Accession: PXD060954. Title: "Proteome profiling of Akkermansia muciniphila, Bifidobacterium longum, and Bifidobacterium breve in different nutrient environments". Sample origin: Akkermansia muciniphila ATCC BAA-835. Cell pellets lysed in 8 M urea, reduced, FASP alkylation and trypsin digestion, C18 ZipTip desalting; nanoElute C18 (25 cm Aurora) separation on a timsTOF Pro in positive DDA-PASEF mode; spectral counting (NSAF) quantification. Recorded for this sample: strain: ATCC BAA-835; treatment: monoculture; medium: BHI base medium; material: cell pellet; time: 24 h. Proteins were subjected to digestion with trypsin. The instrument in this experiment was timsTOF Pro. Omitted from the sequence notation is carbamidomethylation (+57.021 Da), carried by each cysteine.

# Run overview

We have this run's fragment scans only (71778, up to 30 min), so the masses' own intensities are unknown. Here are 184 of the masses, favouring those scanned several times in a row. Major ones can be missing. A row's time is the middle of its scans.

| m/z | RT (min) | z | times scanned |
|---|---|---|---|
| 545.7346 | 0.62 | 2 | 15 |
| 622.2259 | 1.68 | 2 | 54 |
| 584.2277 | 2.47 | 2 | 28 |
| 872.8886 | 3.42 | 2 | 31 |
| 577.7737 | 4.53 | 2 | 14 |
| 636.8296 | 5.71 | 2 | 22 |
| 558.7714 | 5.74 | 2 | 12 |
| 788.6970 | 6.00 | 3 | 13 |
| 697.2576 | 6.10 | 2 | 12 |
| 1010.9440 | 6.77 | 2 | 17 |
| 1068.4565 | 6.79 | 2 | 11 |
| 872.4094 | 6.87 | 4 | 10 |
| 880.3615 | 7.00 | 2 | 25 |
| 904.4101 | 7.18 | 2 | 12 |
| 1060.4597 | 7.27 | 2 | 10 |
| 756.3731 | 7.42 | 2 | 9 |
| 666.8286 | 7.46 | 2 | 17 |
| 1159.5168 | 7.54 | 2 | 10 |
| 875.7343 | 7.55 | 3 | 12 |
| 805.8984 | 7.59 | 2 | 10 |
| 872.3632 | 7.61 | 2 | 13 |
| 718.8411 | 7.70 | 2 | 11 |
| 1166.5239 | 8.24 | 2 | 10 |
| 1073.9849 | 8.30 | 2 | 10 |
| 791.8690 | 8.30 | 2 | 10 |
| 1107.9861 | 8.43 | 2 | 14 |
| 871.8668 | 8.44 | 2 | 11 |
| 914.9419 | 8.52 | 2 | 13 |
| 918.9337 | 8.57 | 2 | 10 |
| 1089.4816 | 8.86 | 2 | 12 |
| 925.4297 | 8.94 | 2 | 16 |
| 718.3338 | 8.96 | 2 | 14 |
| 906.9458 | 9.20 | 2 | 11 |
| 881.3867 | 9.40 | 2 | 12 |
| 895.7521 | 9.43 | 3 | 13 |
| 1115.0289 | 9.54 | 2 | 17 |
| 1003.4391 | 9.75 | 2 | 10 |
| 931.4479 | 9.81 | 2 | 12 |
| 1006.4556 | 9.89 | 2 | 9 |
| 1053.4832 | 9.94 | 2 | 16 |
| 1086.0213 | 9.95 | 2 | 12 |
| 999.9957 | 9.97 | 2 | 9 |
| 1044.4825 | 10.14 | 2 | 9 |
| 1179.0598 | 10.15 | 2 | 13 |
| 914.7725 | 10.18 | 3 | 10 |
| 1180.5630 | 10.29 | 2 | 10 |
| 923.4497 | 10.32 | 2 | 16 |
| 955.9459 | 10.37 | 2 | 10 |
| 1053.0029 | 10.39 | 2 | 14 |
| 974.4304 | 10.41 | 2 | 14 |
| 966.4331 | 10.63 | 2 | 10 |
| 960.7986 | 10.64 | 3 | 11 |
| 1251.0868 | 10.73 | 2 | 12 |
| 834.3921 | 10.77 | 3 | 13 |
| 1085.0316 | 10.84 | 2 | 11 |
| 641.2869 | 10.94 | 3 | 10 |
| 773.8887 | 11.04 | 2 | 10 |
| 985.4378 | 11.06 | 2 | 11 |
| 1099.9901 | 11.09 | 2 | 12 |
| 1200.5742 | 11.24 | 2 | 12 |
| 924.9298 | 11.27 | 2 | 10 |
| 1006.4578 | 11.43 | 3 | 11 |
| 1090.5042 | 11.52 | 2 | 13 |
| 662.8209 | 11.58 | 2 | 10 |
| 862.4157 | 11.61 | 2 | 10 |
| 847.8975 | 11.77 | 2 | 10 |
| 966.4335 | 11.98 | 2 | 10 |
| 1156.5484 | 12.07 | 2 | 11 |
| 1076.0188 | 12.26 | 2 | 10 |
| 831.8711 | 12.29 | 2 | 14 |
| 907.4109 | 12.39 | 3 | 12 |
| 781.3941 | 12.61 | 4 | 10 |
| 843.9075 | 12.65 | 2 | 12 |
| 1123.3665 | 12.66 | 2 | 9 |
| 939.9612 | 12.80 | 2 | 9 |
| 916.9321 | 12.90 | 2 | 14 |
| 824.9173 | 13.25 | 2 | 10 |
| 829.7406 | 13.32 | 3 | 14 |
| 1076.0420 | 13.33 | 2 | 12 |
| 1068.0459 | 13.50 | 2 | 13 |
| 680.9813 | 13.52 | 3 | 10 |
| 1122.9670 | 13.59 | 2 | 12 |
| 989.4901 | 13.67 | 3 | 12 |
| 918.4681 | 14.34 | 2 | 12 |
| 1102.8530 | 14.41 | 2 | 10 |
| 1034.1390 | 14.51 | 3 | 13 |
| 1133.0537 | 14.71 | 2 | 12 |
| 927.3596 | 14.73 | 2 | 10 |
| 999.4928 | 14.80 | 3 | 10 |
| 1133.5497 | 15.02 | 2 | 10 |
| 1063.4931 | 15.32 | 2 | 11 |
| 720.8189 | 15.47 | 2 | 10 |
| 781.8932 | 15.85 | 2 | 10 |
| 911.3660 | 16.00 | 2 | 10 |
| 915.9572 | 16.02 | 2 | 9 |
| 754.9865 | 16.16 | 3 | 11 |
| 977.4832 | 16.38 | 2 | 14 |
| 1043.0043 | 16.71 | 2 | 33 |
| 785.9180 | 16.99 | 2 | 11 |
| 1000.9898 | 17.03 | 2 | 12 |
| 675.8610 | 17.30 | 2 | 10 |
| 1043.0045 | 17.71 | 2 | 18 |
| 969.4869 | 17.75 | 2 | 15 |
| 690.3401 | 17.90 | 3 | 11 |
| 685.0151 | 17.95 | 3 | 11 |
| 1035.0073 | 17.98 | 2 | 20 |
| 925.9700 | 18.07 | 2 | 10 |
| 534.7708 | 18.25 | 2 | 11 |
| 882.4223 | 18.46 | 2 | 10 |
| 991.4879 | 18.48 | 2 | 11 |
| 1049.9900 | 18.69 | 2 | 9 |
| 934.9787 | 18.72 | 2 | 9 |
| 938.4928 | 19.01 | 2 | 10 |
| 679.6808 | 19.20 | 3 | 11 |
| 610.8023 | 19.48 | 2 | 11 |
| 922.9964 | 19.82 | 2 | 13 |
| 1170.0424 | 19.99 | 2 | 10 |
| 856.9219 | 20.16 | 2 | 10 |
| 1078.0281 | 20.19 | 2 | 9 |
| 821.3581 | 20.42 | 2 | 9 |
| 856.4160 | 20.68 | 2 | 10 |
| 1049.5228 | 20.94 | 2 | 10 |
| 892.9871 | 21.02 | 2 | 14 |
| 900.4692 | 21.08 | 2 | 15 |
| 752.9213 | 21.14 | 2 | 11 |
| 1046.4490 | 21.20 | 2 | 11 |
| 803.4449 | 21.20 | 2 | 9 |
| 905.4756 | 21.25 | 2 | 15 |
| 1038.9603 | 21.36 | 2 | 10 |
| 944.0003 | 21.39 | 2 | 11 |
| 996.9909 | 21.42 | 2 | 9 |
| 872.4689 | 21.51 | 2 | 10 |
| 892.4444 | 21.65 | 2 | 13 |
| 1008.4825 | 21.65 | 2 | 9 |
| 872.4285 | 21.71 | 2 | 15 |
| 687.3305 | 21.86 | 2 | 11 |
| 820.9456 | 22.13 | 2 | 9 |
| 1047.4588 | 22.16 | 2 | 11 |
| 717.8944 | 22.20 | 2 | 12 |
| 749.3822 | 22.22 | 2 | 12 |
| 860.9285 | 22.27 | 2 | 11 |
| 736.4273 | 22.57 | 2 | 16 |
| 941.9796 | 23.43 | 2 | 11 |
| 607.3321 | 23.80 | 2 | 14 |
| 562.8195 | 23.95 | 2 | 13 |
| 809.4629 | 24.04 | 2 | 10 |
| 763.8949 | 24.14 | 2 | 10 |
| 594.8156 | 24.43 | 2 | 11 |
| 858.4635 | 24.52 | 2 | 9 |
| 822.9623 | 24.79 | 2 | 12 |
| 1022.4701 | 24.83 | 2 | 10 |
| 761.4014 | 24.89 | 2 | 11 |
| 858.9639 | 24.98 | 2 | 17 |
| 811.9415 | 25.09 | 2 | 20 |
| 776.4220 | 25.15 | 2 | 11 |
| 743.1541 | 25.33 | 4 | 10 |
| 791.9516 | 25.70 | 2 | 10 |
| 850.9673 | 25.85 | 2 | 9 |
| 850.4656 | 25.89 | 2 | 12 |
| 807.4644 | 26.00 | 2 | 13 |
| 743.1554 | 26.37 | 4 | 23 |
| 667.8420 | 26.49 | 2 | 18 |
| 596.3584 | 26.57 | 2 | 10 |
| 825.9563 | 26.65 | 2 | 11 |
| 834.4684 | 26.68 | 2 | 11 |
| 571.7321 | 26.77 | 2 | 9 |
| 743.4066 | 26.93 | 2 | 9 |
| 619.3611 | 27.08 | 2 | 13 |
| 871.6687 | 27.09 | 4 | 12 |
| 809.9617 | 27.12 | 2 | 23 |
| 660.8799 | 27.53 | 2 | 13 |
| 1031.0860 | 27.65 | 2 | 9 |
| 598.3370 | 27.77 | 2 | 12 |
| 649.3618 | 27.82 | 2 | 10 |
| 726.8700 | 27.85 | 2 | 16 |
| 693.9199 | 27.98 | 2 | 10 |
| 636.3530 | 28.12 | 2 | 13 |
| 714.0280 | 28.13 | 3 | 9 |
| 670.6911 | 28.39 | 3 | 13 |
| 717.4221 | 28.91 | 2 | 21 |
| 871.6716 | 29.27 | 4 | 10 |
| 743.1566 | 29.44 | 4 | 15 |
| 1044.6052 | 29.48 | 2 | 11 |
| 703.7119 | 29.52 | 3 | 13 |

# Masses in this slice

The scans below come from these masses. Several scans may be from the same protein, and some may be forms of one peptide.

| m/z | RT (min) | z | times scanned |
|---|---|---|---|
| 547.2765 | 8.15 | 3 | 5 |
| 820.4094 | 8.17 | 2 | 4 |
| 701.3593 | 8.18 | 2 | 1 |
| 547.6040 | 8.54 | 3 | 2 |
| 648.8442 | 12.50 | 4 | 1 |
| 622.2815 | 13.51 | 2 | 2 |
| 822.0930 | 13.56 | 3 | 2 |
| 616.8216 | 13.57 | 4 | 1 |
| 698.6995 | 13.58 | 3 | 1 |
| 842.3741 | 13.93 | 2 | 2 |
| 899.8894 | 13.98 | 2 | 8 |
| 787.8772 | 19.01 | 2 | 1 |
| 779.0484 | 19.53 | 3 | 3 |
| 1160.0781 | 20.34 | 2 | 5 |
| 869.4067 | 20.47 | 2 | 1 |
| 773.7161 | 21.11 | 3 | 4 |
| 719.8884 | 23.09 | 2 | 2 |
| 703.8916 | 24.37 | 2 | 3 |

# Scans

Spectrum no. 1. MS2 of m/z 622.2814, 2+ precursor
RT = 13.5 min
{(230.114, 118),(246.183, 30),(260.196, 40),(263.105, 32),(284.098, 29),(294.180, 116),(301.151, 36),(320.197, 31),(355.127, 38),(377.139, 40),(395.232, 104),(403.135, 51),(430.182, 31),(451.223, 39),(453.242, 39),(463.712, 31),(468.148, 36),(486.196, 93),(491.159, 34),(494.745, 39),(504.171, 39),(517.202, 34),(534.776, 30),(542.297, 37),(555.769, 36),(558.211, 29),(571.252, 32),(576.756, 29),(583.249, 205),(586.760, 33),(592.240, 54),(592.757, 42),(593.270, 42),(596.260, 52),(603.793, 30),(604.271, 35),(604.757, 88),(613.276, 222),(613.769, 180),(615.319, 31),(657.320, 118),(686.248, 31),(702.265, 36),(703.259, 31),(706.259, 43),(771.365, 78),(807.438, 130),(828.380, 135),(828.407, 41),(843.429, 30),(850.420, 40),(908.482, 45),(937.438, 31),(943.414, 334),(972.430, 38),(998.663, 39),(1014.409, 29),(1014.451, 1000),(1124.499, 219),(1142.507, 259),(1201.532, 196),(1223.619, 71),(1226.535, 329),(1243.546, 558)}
Candidate peptides:
- TQADGNDFTFK (0.99)
From: Uncharacterized protein (Amuc_1099, B2UR40)
Interpreted peaks:
230.114 → b2
294.180 → y2
301.151 → b3
395.232 → y3
542.297 → y4
613.276 → precursor-H2O^2
613.769 → precursor-NH3^2
657.320 → y5
702.265 → b7
771.365 → y6
828.380 → y7
943.414 → y8
1014.451 → y9
1124.499 → y10-H2O
1142.507 → y10

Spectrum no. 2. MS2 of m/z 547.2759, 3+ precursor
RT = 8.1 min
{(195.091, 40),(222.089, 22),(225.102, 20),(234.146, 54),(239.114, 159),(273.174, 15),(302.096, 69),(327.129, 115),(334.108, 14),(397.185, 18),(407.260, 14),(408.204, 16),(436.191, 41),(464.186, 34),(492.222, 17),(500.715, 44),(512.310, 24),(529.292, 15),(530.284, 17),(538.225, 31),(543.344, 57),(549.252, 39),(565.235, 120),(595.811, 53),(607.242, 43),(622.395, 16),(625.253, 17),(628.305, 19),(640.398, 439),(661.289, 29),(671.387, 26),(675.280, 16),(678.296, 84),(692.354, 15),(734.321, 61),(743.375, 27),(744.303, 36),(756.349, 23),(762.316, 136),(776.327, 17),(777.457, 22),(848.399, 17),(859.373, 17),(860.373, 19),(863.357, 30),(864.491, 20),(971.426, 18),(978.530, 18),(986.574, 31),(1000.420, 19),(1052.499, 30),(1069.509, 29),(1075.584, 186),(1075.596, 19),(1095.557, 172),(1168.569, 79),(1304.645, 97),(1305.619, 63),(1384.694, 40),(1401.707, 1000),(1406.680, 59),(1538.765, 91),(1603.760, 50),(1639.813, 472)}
Candidate peptides:
- THPNDPNSHPPLVSK (0.99)
From: Uncharacterized protein (Amuc_1099, B2UR40)
Interpreted peaks:
234.146 → y2
239.114 → b2
327.129 → internal PND
436.191 → internal PNSH
464.186 → internal HPND
500.715 → b9^2
529.292 → y10-H2O^2
538.225 → internal PNDPN
543.344 → y5
565.235 → b5
595.811 → y11^2
622.395 → y6-H2O
625.253 → internal PNDPNS
640.398 → y6
692.354 → y13-H2O^2
776.327 → b7
777.457 → y7
863.357 → b8
864.491 → y8
978.530 → y9
1000.420 → b9
1075.584 → y10
1304.645 → y12
1384.694 → y13-NH3
1401.707 → y13
1406.680 → b13
1538.765 → y14
1639.813 → precursor

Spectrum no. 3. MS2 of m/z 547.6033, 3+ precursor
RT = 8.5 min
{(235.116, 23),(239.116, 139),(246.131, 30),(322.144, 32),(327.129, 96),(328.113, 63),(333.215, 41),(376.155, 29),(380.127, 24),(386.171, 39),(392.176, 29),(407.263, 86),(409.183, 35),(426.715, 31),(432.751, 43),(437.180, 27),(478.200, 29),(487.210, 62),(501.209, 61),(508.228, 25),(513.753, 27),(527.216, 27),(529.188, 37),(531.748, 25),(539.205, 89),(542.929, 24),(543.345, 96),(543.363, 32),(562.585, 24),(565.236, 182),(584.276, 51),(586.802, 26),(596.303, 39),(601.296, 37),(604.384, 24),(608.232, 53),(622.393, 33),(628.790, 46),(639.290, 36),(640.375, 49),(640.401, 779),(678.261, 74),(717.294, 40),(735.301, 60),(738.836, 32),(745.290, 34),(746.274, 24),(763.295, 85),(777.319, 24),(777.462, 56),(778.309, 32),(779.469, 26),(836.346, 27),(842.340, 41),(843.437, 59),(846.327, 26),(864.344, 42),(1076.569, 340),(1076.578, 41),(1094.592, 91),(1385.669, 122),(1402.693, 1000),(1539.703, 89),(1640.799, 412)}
Compared with scan 2, this peptide measures about 0.98 Da heavier. Shared peaks include that scan's b2, b5, y5, y6 and y7. Moved by the same mass, divided by the ion's charge: scan 2's b7 to 777.319, b8 to 864.344, b9^2 to 501.209, y10 to 1076.578, y11^2 to 596.303.
Candidate peptides:
- THPNDPN[Deamidated]SHPPLVSK (0.98)
From: Uncharacterized protein (Amuc_1099, B2UR40)
Interpreted peaks:
239.116 → b2
327.129 → internal PND
328.113 → internal DPN[Deamidated]
333.215 → y3
407.263 → internal PPLV
432.751 → y8^2
437.180 → internal PN[Deamidated]SH
501.209 → b9^2
543.345 → y5
565.236 → b5
596.303 → y11^2
622.393 → y6-H2O
640.401 → y6
738.836 → b14-H2O^2
777.319 → b7
777.462 → y7
846.327 → b8-H2O
864.344 → b8
1076.578 → y10
1385.669 → y13-NH3
1402.693 → y13
1640.799 → precursor

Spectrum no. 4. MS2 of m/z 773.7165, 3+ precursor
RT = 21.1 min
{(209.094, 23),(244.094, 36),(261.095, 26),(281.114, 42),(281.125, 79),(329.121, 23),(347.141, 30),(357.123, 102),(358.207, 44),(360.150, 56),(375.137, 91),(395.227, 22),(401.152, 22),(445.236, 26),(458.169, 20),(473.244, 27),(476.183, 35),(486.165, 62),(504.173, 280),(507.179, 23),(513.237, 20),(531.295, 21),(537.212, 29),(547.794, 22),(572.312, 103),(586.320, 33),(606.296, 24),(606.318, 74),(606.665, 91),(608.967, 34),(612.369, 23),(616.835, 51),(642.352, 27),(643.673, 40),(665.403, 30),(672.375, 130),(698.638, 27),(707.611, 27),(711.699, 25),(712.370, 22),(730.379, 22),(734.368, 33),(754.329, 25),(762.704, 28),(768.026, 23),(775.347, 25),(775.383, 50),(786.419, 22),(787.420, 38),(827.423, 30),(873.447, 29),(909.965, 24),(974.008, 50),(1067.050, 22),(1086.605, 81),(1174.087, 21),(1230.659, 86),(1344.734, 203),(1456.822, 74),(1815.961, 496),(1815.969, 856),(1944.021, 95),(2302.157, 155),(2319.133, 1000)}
Candidate peptides:
- EGGMEPFDIISGPPIHGNIPNK (0.99)
From: Uncharacterized protein (Amuc_1099, B2UR40)
Interpreted peaks:
244.094 → b3
357.123 → b4-H2O
358.207 → y3
375.137 → b4
486.165 → b5-H2O
504.173 → b5
572.312 → y11^2
586.320 → internal PFDII
642.352 → y6
672.375 → y13^2
711.699 → y20^3
786.419 → y15^2
1067.050 → y20^2
1086.605 → y10
1230.659 → y12
1456.822 → y14
1815.969 → y17
2319.133 → precursor

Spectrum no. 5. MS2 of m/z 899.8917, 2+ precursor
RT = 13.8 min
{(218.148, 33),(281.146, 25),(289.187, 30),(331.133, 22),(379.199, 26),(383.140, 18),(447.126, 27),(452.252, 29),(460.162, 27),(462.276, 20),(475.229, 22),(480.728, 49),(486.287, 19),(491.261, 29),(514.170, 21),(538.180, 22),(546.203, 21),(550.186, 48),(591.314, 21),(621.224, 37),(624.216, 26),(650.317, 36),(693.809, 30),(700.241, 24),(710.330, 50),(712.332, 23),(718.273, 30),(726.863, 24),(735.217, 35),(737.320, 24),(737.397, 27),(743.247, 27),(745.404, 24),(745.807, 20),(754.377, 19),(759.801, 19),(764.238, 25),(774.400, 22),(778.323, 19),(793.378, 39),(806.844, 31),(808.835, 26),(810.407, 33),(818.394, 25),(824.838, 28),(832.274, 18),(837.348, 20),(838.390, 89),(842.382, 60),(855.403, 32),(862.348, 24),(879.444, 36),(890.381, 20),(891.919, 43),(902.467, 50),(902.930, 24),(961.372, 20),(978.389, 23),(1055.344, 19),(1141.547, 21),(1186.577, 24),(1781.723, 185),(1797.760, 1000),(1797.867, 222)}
Candidate peptides:
- DPDNDGFTVQEEYAAK (0.90)
From: Uncharacterized protein (Amuc_1099, B2UR40)
Interpreted peaks:
218.148 → y2
289.187 → y3
452.252 → y4
710.330 → y6
743.247 → b7-H2O
838.390 → y7
842.382 → y15^2
961.372 → b9

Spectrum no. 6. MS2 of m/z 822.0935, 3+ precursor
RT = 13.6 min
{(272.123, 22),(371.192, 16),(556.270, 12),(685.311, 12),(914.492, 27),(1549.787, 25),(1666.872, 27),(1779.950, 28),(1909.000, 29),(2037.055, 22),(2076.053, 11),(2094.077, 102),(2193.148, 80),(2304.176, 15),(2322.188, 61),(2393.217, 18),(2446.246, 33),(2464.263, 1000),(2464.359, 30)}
Candidate peptides:
- AAEVGQELSASHELKPIAQETQK (0.90)
From: Uncharacterized protein (Amuc_1099, B2UR40)
Interpreted peaks:
272.123 → b3
371.192 → b4
556.270 → b6
685.311 → b7
914.492 → y8
1666.872 → y15
1779.950 → y16
1909.000 → y17
2037.055 → y18
2076.053 → y19-H2O
2094.077 → y19
2193.148 → y20
2304.176 → y21-H2O
2322.188 → y21
2393.217 → y22
2464.263 → precursor

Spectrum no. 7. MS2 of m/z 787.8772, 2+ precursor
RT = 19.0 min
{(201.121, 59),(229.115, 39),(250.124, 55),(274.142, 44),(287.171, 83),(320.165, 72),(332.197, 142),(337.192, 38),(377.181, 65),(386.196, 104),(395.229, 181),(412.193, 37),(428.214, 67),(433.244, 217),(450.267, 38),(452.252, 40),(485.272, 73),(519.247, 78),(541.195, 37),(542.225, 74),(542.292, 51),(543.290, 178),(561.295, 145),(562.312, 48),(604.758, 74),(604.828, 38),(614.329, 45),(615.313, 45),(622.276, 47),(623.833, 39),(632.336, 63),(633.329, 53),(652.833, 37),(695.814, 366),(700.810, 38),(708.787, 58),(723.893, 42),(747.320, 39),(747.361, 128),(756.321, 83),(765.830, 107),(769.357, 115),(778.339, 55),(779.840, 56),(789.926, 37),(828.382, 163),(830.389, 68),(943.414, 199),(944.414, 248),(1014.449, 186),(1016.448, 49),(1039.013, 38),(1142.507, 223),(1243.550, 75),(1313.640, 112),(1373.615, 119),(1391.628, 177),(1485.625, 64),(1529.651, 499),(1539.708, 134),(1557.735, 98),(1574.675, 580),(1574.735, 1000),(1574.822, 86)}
Against scan 1, the neutral mass is about 331.19 Da heavier. Recurring here: scan 1's y3, y4, y7, y8, y9 and y10. Moved by the same mass: scan 1's b2 to 561.295 (b5 here), b3 to 632.336 (b6 here).
Candidate peptides:
- LAFTQADGNDFTFK (0.99)
From: Uncharacterized protein (Amuc_1099, B2UR40)
Interpreted peaks:
332.197 → b3
377.181 → internal FTQ
395.229 → y3
433.244 → b4
542.292 → y4
543.290 → b5-H2O
561.295 → b5
614.329 → b6-H2O
615.313 → b6-NH3
622.276 → y11^2
632.336 → b6
695.814 → y12^2
747.361 → b7
828.382 → y7
943.414 → y8
1014.449 → y9
1142.507 → y10
1243.550 → y11
1373.615 → y12-NH3
1574.735 → precursor

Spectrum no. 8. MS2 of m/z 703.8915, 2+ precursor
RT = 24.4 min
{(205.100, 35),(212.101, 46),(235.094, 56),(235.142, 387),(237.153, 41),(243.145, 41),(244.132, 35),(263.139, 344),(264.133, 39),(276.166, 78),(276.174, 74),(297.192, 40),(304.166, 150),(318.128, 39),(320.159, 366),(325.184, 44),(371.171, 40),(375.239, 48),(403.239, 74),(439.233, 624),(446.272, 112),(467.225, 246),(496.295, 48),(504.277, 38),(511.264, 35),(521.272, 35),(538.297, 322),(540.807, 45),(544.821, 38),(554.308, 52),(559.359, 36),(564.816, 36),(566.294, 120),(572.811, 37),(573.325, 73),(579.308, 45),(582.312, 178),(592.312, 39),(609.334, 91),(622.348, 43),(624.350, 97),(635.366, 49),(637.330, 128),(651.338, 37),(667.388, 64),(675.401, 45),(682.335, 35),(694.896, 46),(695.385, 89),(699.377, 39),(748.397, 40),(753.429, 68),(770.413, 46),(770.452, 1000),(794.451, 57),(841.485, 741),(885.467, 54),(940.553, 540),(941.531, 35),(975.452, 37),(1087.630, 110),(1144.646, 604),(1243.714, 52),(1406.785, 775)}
Candidate peptides:
- YVGFVAPNLWIK (0.99)
From: Uncharacterized protein (Amuc_1099, B2UR40)
Interpreted peaks:
212.101 → internal PN
235.142 → a2
263.139 → b2
304.166 → internal VGF
320.159 → b3
325.184 → internal PNL
439.233 → a4
446.272 → y3
467.225 → b4
511.264 → internal PNLW
538.297 → a5
559.359 → y4
566.294 → b5
609.334 → a6
624.350 → internal PNLWI
637.330 → b6
694.896 → precursor-H2O^2
695.385 → precursor-NH3^2
753.429 → y6-NH3
770.452 → y6
841.485 → y7
940.553 → y8
1087.630 → y9
1144.646 → y10
1243.714 → y11
1406.785 → precursor

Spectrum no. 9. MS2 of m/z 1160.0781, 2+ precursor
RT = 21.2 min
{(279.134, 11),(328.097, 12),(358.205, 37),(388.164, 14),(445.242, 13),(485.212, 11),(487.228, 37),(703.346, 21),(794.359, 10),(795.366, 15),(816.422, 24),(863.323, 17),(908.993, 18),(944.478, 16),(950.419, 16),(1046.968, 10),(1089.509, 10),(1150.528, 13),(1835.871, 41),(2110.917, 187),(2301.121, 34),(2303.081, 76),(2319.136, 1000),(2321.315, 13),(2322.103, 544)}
Candidate peptides:
- EGGMEPFDIISGPPIHGNIPNK (0.60)
- something else (0.40)
From: Uncharacterized protein (Amuc_1099, B2UR40), if the peptide is right
Interpreted peaks:
358.205 → y3
863.323 → b8
1089.509 → b10
2319.136 → precursor

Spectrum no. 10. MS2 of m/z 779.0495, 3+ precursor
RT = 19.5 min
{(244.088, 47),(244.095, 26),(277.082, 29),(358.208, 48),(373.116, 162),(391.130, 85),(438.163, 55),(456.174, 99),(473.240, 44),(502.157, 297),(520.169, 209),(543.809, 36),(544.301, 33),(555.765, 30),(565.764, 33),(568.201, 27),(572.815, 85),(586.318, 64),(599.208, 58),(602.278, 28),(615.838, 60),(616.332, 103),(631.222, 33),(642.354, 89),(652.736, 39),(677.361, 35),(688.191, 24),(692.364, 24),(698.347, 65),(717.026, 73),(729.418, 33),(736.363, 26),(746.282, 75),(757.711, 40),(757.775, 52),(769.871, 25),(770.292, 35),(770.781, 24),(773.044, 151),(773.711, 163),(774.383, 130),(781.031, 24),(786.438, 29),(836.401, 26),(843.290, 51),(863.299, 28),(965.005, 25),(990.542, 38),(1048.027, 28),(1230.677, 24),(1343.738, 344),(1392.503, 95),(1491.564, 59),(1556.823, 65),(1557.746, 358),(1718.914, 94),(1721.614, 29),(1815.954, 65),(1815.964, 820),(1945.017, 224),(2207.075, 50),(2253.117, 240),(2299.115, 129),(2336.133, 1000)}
Relative to scan 4, the neutral mass is about 16.00 Da heavier. Recurring here: that scan's b3, y3, y6, y12, y15^2 and y17. Shifted by that mass, divided by the ion's charge: that scan's b4 to 391.130, b5 to 520.169, y20^3 to 717.026.
Candidate peptides:
- EGGM[Oxidation]EPFDIISGPPIHGNIPNK (0.90)
From: Uncharacterized protein (Amuc_1099, B2UR40)
Interpreted peaks:
244.095 → b3
358.208 → y3
373.116 → b4-H2O
391.130 → b4
456.174 → b5-CH4SO
473.240 → internal PFDI
502.157 → b5-H2O
520.169 → b5
543.809 → y10^2
599.208 → b6-H2O
615.838 → y12^2
642.354 → y6
717.026 → y20^3
746.282 → b7-H2O
773.044 → precursor-H2O^3
786.438 → y15^2
1230.677 → y12
1343.738 → y13
1718.914 → y16
1815.964 → y17
1945.017 → y18

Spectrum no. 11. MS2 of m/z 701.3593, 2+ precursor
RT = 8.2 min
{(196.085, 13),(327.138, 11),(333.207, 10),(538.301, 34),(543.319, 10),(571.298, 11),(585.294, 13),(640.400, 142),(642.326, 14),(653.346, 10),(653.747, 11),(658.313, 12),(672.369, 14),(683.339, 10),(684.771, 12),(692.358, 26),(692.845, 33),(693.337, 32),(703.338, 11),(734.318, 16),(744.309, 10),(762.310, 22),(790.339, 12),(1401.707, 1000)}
Candidate peptides:
- PNDPNSHPPLVSK (0.55)
- something else (0.45)
From: Uncharacterized protein (Amuc_1099, B2UR40), if the peptide is right
Interpreted peaks:
538.301 → y10^2
640.400 → y6
692.358 → precursor-H2O^2
692.845 → precursor-NH3^2
734.318 → a7
744.309 → b7-H2O
762.310 → b7
1401.707 → precursor

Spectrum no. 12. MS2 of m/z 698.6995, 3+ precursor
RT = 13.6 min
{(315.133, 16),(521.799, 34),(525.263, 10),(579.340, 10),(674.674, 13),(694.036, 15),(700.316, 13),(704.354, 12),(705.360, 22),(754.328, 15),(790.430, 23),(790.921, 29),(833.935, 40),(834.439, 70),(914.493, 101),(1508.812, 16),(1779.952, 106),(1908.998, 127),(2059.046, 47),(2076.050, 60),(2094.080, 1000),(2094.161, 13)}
Against scan 6, this peptide measures about 370.18 Da lighter. Recurring here: that scan's y8, y16 and y17. Moved by the same mass: scan 6's b7 to 315.133 (b3 here).
Candidate peptides:
- GQELSASHELKPIAQETQK (0.90)
From: Uncharacterized protein (Amuc_1099, B2UR40)
Interpreted peaks:
315.133 → b3
521.799 → y9^2
704.354 → y6
790.430 → y14^2
833.935 → y15^2
834.439 → y15^2 iso1
914.493 → y8
1508.812 → y13
1779.952 → y16
1908.998 → y17
2094.080 → precursor

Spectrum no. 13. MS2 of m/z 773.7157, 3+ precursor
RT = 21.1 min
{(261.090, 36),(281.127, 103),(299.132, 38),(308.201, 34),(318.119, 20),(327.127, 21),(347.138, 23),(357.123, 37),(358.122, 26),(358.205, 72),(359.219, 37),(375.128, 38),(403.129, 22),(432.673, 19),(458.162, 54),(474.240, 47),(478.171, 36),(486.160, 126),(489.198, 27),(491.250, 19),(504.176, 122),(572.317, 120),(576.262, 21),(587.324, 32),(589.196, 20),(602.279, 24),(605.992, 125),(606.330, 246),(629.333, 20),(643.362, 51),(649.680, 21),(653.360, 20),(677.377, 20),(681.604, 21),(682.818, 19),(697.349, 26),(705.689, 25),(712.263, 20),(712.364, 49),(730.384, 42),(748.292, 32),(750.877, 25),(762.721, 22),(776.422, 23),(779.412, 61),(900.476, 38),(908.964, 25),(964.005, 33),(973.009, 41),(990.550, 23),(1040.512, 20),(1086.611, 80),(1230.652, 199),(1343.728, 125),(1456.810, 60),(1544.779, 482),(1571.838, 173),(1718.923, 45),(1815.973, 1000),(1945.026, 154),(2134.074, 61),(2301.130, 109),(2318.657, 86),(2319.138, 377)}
The same precursor as scan 4 and at about the same time. The peaks in common include that scan's b4, b5, y3, y10, y11^2, y12, y14 and y17.
Candidate peptides:
- EGGMEPFDIISGPPIHGNIPNK (0.99)
From: Uncharacterized protein (Amuc_1099, B2UR40)
Interpreted peaks:
261.090 → internal ME
347.138 → a4
357.123 → b4-H2O
358.205 → y3
375.128 → b4
486.160 → b5-H2O
489.198 → internal EPFD
504.176 → b5
572.317 → y11^2
748.292 → b7
779.412 → y7
964.005 → y18-H2O^2
973.009 → y18^2
1086.611 → y10
1230.652 → y12
1343.728 → y13
1456.810 → y14
1571.838 → y15
1718.923 → y16
1815.973 → y17
1945.026 → y18
2319.138 → precursor

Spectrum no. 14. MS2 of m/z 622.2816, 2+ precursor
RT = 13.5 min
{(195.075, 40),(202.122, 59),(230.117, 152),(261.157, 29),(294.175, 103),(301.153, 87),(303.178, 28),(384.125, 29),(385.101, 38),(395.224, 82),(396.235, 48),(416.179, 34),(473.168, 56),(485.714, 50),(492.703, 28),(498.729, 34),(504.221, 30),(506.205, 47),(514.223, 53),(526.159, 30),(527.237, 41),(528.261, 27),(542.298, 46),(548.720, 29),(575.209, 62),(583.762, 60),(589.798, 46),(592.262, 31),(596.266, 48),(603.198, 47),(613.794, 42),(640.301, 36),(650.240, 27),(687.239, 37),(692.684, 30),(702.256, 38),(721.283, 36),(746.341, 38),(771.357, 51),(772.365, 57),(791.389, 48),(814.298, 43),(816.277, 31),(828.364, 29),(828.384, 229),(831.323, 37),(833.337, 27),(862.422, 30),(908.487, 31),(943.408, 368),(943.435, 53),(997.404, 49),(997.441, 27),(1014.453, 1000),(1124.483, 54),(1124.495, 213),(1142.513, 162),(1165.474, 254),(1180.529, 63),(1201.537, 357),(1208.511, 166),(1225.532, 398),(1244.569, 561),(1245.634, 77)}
The same precursor as scan 1 and at about the same time. Shared peaks include scan 1's b7, y3, y4, y6, y7, y8, y9 and y10.
Candidate peptides:
- TQADGNDFTFK (0.99)
From: Uncharacterized protein (Amuc_1099, B2UR40)
Interpreted peaks:
202.122 → a2
230.117 → b2
301.153 → b3
395.224 → y3
416.179 → b4
498.729 → y9-H2O^2
542.298 → y4
640.301 → y5-NH3
702.256 → b7
771.357 → y6
828.384 → y7
831.323 → b8-H2O
943.408 → y8
997.441 → y9-NH3
1014.453 → y9
1124.495 → y10-H2O
1142.513 → y10

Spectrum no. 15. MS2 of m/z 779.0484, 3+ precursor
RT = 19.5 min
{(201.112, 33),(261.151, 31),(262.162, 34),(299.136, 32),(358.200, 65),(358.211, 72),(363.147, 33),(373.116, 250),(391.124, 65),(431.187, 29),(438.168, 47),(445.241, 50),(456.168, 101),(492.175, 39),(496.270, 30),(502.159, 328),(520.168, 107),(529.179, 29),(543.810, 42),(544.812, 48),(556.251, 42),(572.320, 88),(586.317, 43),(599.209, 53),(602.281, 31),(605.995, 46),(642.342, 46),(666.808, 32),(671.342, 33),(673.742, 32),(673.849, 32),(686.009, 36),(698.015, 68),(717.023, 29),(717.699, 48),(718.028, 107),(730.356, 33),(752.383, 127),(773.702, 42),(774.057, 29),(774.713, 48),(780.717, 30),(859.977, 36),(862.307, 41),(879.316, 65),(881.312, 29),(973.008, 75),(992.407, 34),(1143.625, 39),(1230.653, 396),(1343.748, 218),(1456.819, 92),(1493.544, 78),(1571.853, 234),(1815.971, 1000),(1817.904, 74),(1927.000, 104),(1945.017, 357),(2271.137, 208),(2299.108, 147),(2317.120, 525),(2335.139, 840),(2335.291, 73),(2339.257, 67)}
Same precursor as scan 10 and at about the same time. Shared peaks include that scan's b5, y3, y10^2, y12, y13, y17, y18 and y20^3.
Candidate peptides:
- EGGM[Oxidation]EPFDIISGPPIHGNIPNK (0.99)
From: Uncharacterized protein (Amuc_1099, B2UR40)
Interpreted peaks:
261.151 → y2
358.211 → y3
373.116 → b4-H2O
391.124 → b4
456.168 → b5-CH4SO
492.175 → a5
502.159 → b5-H2O
520.168 → b5
543.810 → y10^2
572.320 → y11^2
599.209 → b6-H2O
717.023 → y20^3
859.977 → y16^2
879.316 → b8
973.008 → y18^2
992.407 → b9
1143.625 → y11
1230.653 → y12
1343.748 → y13
1456.819 → y14
1571.853 → y15
1815.971 → y17
1927.000 → y18-H2O
1945.017 → y18
2335.139 → precursor

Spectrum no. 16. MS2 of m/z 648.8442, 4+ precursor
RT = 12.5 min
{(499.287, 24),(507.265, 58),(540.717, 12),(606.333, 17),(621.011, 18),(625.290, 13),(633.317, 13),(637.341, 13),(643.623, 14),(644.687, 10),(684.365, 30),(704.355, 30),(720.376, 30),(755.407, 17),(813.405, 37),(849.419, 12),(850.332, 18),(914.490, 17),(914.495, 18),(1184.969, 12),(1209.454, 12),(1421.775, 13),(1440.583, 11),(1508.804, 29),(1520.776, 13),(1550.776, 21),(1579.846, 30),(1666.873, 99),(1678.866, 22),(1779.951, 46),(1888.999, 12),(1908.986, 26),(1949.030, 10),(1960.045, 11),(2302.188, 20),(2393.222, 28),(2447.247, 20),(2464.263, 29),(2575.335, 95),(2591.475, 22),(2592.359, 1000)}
Relative to scan 6, the neutral mass is about 128.09 Da heavier. Recurring here: that scan's y8, y15, y16, y17 and y22. Moved by the same mass: that scan's b4 to 499.287 (b5 here), b6 to 684.365 (b7 here), b7 to 813.405 (b8 here).
Candidate peptides:
- KAAEVGQELSASHELKPIAQETQK (0.99)
From: Uncharacterized protein (Amuc_1099, B2UR40)
Interpreted peaks:
499.287 → b5
507.265 → b10^2
633.317 → y5
684.365 → b7
704.355 → y6
813.405 → b8
914.495 → y8
1421.775 → y12
1508.804 → y13
1550.776 → b15
1579.846 → y14
1666.873 → y15
1678.866 → b16
1779.951 → y16
1888.999 → b18
1908.986 → y17
1960.045 → b19
2393.222 → y22
2447.247 → y23-NH3
2464.263 → y23
2592.359 → precursor
Probably co-isolated: TDHYYTSETENVGQFR, charge 3, m/z 649.62; its peaks: y5 606.333, y6 720.376, y7 849.419, b12 1440.583

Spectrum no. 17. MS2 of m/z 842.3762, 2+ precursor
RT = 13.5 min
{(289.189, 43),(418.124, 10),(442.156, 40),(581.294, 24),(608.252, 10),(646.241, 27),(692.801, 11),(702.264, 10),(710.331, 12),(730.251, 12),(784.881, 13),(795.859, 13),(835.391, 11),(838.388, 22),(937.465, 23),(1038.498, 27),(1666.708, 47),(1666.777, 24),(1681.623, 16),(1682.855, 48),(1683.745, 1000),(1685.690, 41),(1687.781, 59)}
Relative to scan 5, this peptide measures about 115.03 Da lighter. The peaks in common include scan 5's y3, y6 and y7.
Candidate peptides:
- PDNDGFTVQEEYAAK (0.90)
From: Uncharacterized protein (Amuc_1099, B2UR40)
Interpreted peaks:
289.189 → y3
442.156 → b4
581.294 → y5
646.241 → b6
710.331 → y6
838.388 → y7
937.465 → y8
1038.498 → y9
1683.745 → precursor

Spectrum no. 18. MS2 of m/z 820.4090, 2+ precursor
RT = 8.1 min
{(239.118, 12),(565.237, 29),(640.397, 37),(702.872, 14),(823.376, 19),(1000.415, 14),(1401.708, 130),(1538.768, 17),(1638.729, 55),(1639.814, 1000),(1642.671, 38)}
The same neutral mass as scan 2, in a different charge state and at about the same time. Shared peaks include that scan's b2, b5, b9, y6, y13 and y14.
Candidate peptides:
- THPNDPNSHPPLVSK (0.90)
From: Uncharacterized protein (Amuc_1099, B2UR40)
Interpreted peaks:
239.118 → b2
565.237 → b5
640.397 → y6
1000.415 → b9
1401.708 → y13
1538.768 → y14
1639.814 → precursor

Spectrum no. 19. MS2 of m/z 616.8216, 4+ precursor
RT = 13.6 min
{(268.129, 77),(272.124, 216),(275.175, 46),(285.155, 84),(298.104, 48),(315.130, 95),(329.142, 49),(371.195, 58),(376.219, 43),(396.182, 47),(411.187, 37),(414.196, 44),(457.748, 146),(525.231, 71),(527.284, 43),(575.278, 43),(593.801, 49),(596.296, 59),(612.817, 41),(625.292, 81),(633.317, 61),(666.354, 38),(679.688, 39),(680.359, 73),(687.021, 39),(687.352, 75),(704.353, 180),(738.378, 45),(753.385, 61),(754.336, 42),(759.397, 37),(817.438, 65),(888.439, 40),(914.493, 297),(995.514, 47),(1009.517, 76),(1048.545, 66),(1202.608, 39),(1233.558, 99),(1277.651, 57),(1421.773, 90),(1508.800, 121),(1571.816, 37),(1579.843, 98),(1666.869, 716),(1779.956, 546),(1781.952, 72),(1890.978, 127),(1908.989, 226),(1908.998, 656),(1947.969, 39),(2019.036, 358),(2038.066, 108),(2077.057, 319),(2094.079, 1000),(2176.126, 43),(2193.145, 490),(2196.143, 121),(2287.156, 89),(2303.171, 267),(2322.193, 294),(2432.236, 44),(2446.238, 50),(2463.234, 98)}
The same neutral mass as scan 6, in a different charge state and at about the same time. Recurring here: that scan's b4, y8, y15, y16, y17, y19, y20 and y21.
Candidate peptides:
- AAEVGQELSASHELKPIAQETQK (0.99)
From: Uncharacterized protein (Amuc_1099, B2UR40)
Interpreted peaks:
272.124 → b3
275.175 → y2
285.155 → internal VGQ
315.130 → internal GQE
371.195 → b4
376.219 → y3
414.196 → internal EVGQ
457.748 → y8^2
527.284 → y14^3
633.317 → y5
679.688 → y18^3
704.353 → y6
817.438 → y7
914.493 → y8
1421.773 → y12
1508.800 → y13
1579.843 → y14
1666.869 → y15
1779.956 → y16
1890.978 → y17-H2O
1908.998 → y17
2019.036 → y18-H2O
2077.057 → y19-NH3
2094.079 → y19
2176.126 → y20-NH3
2193.145 → y20
2322.193 → y21

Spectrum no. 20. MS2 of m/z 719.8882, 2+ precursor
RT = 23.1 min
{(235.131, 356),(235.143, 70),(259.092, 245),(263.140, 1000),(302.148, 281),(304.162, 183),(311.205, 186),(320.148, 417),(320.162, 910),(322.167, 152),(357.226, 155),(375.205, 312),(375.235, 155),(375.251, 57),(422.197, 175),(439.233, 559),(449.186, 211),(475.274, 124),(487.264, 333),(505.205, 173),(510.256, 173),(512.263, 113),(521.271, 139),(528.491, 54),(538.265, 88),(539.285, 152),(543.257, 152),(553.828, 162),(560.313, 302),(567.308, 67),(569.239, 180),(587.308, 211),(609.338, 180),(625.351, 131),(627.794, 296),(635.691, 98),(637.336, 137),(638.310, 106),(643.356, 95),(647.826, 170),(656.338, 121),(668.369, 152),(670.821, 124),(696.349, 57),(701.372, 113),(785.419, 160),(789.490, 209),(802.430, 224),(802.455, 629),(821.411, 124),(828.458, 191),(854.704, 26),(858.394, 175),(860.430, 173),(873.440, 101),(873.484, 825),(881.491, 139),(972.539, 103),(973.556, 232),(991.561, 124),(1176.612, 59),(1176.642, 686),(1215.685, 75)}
Candidate peptides:
- YVGFVAPNLW[Dioxidation]IK (0.35)
- something else (0.65)
From: Uncharacterized protein (Amuc_1099, B2UR40), if the peptide is right
Interpreted peaks:
235.143 → a2
263.140 → b2
302.148 → b3-H2O
320.162 → b3
375.205 → internal GFVA
543.257 → internal PNLW[Dioxidation]
560.313 → y9^2
609.338 → a6
637.336 → b6
656.338 → internal PNLW[Dioxidation]I
785.419 → y6-NH3
802.455 → y6
873.484 → y7
972.539 → y8
1176.642 → y10

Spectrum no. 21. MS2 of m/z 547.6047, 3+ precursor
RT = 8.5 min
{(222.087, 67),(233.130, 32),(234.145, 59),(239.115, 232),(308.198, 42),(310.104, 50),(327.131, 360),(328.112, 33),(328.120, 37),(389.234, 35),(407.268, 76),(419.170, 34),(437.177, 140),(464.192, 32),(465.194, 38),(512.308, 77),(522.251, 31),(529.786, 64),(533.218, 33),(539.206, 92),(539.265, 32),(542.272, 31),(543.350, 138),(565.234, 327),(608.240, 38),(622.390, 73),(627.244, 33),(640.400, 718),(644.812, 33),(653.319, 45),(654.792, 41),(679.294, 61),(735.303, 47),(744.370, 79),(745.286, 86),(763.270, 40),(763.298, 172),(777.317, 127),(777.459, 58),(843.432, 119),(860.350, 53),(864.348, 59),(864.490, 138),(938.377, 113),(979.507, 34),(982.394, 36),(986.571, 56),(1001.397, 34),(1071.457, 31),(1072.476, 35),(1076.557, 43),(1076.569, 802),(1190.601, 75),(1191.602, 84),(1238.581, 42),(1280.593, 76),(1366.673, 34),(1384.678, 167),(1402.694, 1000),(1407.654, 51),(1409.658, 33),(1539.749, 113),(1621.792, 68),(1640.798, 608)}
Same precursor as scan 3 and at about the same time. Shared peaks include that scan's b5, b7, b8, y5, y6, y7, y10 and y13.
Candidate peptides:
- THPNDPN[Deamidated]SHPPLVSK (0.99)
From: Uncharacterized protein (Amuc_1099, B2UR40)
Interpreted peaks:
234.145 → y2
239.115 → b2
308.198 → internal PPL
327.131 → internal PND
328.112 → internal DPN[Deamidated]
389.234 → y7^2
437.177 → internal PN[Deamidated]SH
529.786 → y10-H2O^2
539.206 → internal PNDPN[Deamidated]
543.350 → y5
565.234 → b5
622.390 → y6-H2O
640.400 → y6
644.812 → y12-NH3^2
653.319 → y12^2
654.792 → b12^2
777.317 → b7
777.459 → y7
864.348 → b8
864.490 → y8
979.507 → y9
1001.397 → b9
1076.569 → y10
1191.602 → y11
1384.678 → y13-H2O
1402.694 → y13
1407.654 → b13
1539.749 → y14
1640.798 → precursor

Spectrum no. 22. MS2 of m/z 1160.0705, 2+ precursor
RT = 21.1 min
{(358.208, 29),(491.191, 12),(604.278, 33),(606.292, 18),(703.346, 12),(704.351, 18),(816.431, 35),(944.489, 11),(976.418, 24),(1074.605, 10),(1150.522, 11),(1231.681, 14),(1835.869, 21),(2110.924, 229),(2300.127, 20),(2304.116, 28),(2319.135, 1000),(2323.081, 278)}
Candidate peptides:
- EGGMEPFDIISGPPIHGNIPNK (0.60)
- something else (0.40)
From: Uncharacterized protein (Amuc_1099, B2UR40), if the peptide is right
Interpreted peaks:
358.208 → y3
976.418 → b9
2319.135 → precursor

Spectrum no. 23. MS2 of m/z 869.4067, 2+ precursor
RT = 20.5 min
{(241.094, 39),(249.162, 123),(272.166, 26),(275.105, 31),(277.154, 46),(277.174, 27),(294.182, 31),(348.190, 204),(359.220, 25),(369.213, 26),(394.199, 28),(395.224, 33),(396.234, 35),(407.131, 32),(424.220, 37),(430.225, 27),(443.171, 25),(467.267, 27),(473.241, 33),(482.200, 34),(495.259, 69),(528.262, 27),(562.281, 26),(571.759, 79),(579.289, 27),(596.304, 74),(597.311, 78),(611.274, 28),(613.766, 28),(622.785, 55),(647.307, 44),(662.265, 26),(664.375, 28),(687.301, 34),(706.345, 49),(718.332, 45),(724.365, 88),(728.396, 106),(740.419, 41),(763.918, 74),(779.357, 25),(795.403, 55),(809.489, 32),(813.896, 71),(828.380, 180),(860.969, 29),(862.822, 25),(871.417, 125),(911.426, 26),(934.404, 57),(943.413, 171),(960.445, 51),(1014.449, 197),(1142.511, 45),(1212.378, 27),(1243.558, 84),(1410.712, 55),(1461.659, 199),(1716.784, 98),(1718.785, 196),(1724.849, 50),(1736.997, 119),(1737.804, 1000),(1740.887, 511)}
Relative to scan 7, this peptide measures about 163.06 Da heavier. Recurring here: that scan's y3, y7, y8, y9, y10 and y11. Shifted by that mass: scan 7's b3 to 495.259 (b4 here), b4 to 596.304 (b5 here), b5 to 724.365 (b6 here), b6 to 795.403 (b7 here).
Candidate peptides:
- YLAFTQADGNDFTFK (0.99)
From: Uncharacterized protein (Amuc_1099, B2UR40)
Interpreted peaks:
249.162 → a2
277.154 → b2
294.182 → y2
348.190 → b3
395.224 → y3
467.267 → a4
495.259 → b4
571.759 → y10^2
596.304 → b5
613.766 → y11-NH3^2
687.301 → y12-NH3^2
724.365 → b6
779.357 → y14-NH3^2
795.403 → b7
828.380 → y7
943.413 → y8
1014.449 → y9
1142.511 → y10
1243.558 → y11
1461.659 → y13
1737.804 → precursor

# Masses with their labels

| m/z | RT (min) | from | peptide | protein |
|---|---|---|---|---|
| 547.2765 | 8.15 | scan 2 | THPNDPNSHPPLVSK | Uncharacterized protein (B2UR40) |
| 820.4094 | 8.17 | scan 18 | THPNDPNSHPPLVSK | Uncharacterized protein (B2UR40) |
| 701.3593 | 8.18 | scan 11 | PNDPNSHPPLVSK (uncertain) | Uncharacterized protein (B2UR40), if the peptide is right |
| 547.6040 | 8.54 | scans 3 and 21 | THPNDPN[Deamidated]SHPPLVSK | Uncharacterized protein (B2UR40) |
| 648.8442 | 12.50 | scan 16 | KAAEVGQELSASHELKPIAQETQK | Uncharacterized protein (B2UR40) |
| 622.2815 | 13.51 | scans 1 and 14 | TQADGNDFTFK | Uncharacterized protein (B2UR40) |
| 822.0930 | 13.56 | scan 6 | AAEVGQELSASHELKPIAQETQK | Uncharacterized protein (B2UR40) |
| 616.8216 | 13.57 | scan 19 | AAEVGQELSASHELKPIAQETQK | Uncharacterized protein (B2UR40) |
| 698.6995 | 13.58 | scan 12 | GQELSASHELKPIAQETQK | Uncharacterized protein (B2UR40) |
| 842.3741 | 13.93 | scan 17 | PDNDGFTVQEEYAAK | Uncharacterized protein (B2UR40) |
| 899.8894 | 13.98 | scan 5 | DPDNDGFTVQEEYAAK | Uncharacterized protein (B2UR40) |
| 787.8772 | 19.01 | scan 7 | LAFTQADGNDFTFK | Uncharacterized protein (B2UR40) |
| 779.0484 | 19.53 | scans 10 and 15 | EGGM[Oxidation]EPFDIISGPPIHGNIPNK | Uncharacterized protein (B2UR40) |
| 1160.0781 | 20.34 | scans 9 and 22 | EGGMEPFDIISGPPIHGNIPNK (uncertain) | Uncharacterized protein (B2UR40), if the peptide is right |
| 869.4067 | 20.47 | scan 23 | YLAFTQADGNDFTFK | Uncharacterized protein (B2UR40) |
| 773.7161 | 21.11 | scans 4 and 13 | EGGMEPFDIISGPPIHGNIPNK | Uncharacterized protein (B2UR40) |
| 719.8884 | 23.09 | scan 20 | YVGFVAPNLW[Dioxidation]IK (only a guess) | Uncharacterized protein (B2UR40), if the peptide is right |
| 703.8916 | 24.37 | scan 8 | YVGFVAPNLWIK | Uncharacterized protein (B2UR40) |

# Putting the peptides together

- Scans 1, 2, 3, 4, 5, 6, 7, 8, 10, 12, 13, 14, 15, 16, 17, 18, 19, 21 and 23: 11 peptides of Uncharacterized protein (Amuc_1099, B2UR40). These scans cover residues 56-113, 133-163 and 175-189 of its 337 residues. Scans 9, 11, 20 and 22 may belong here too.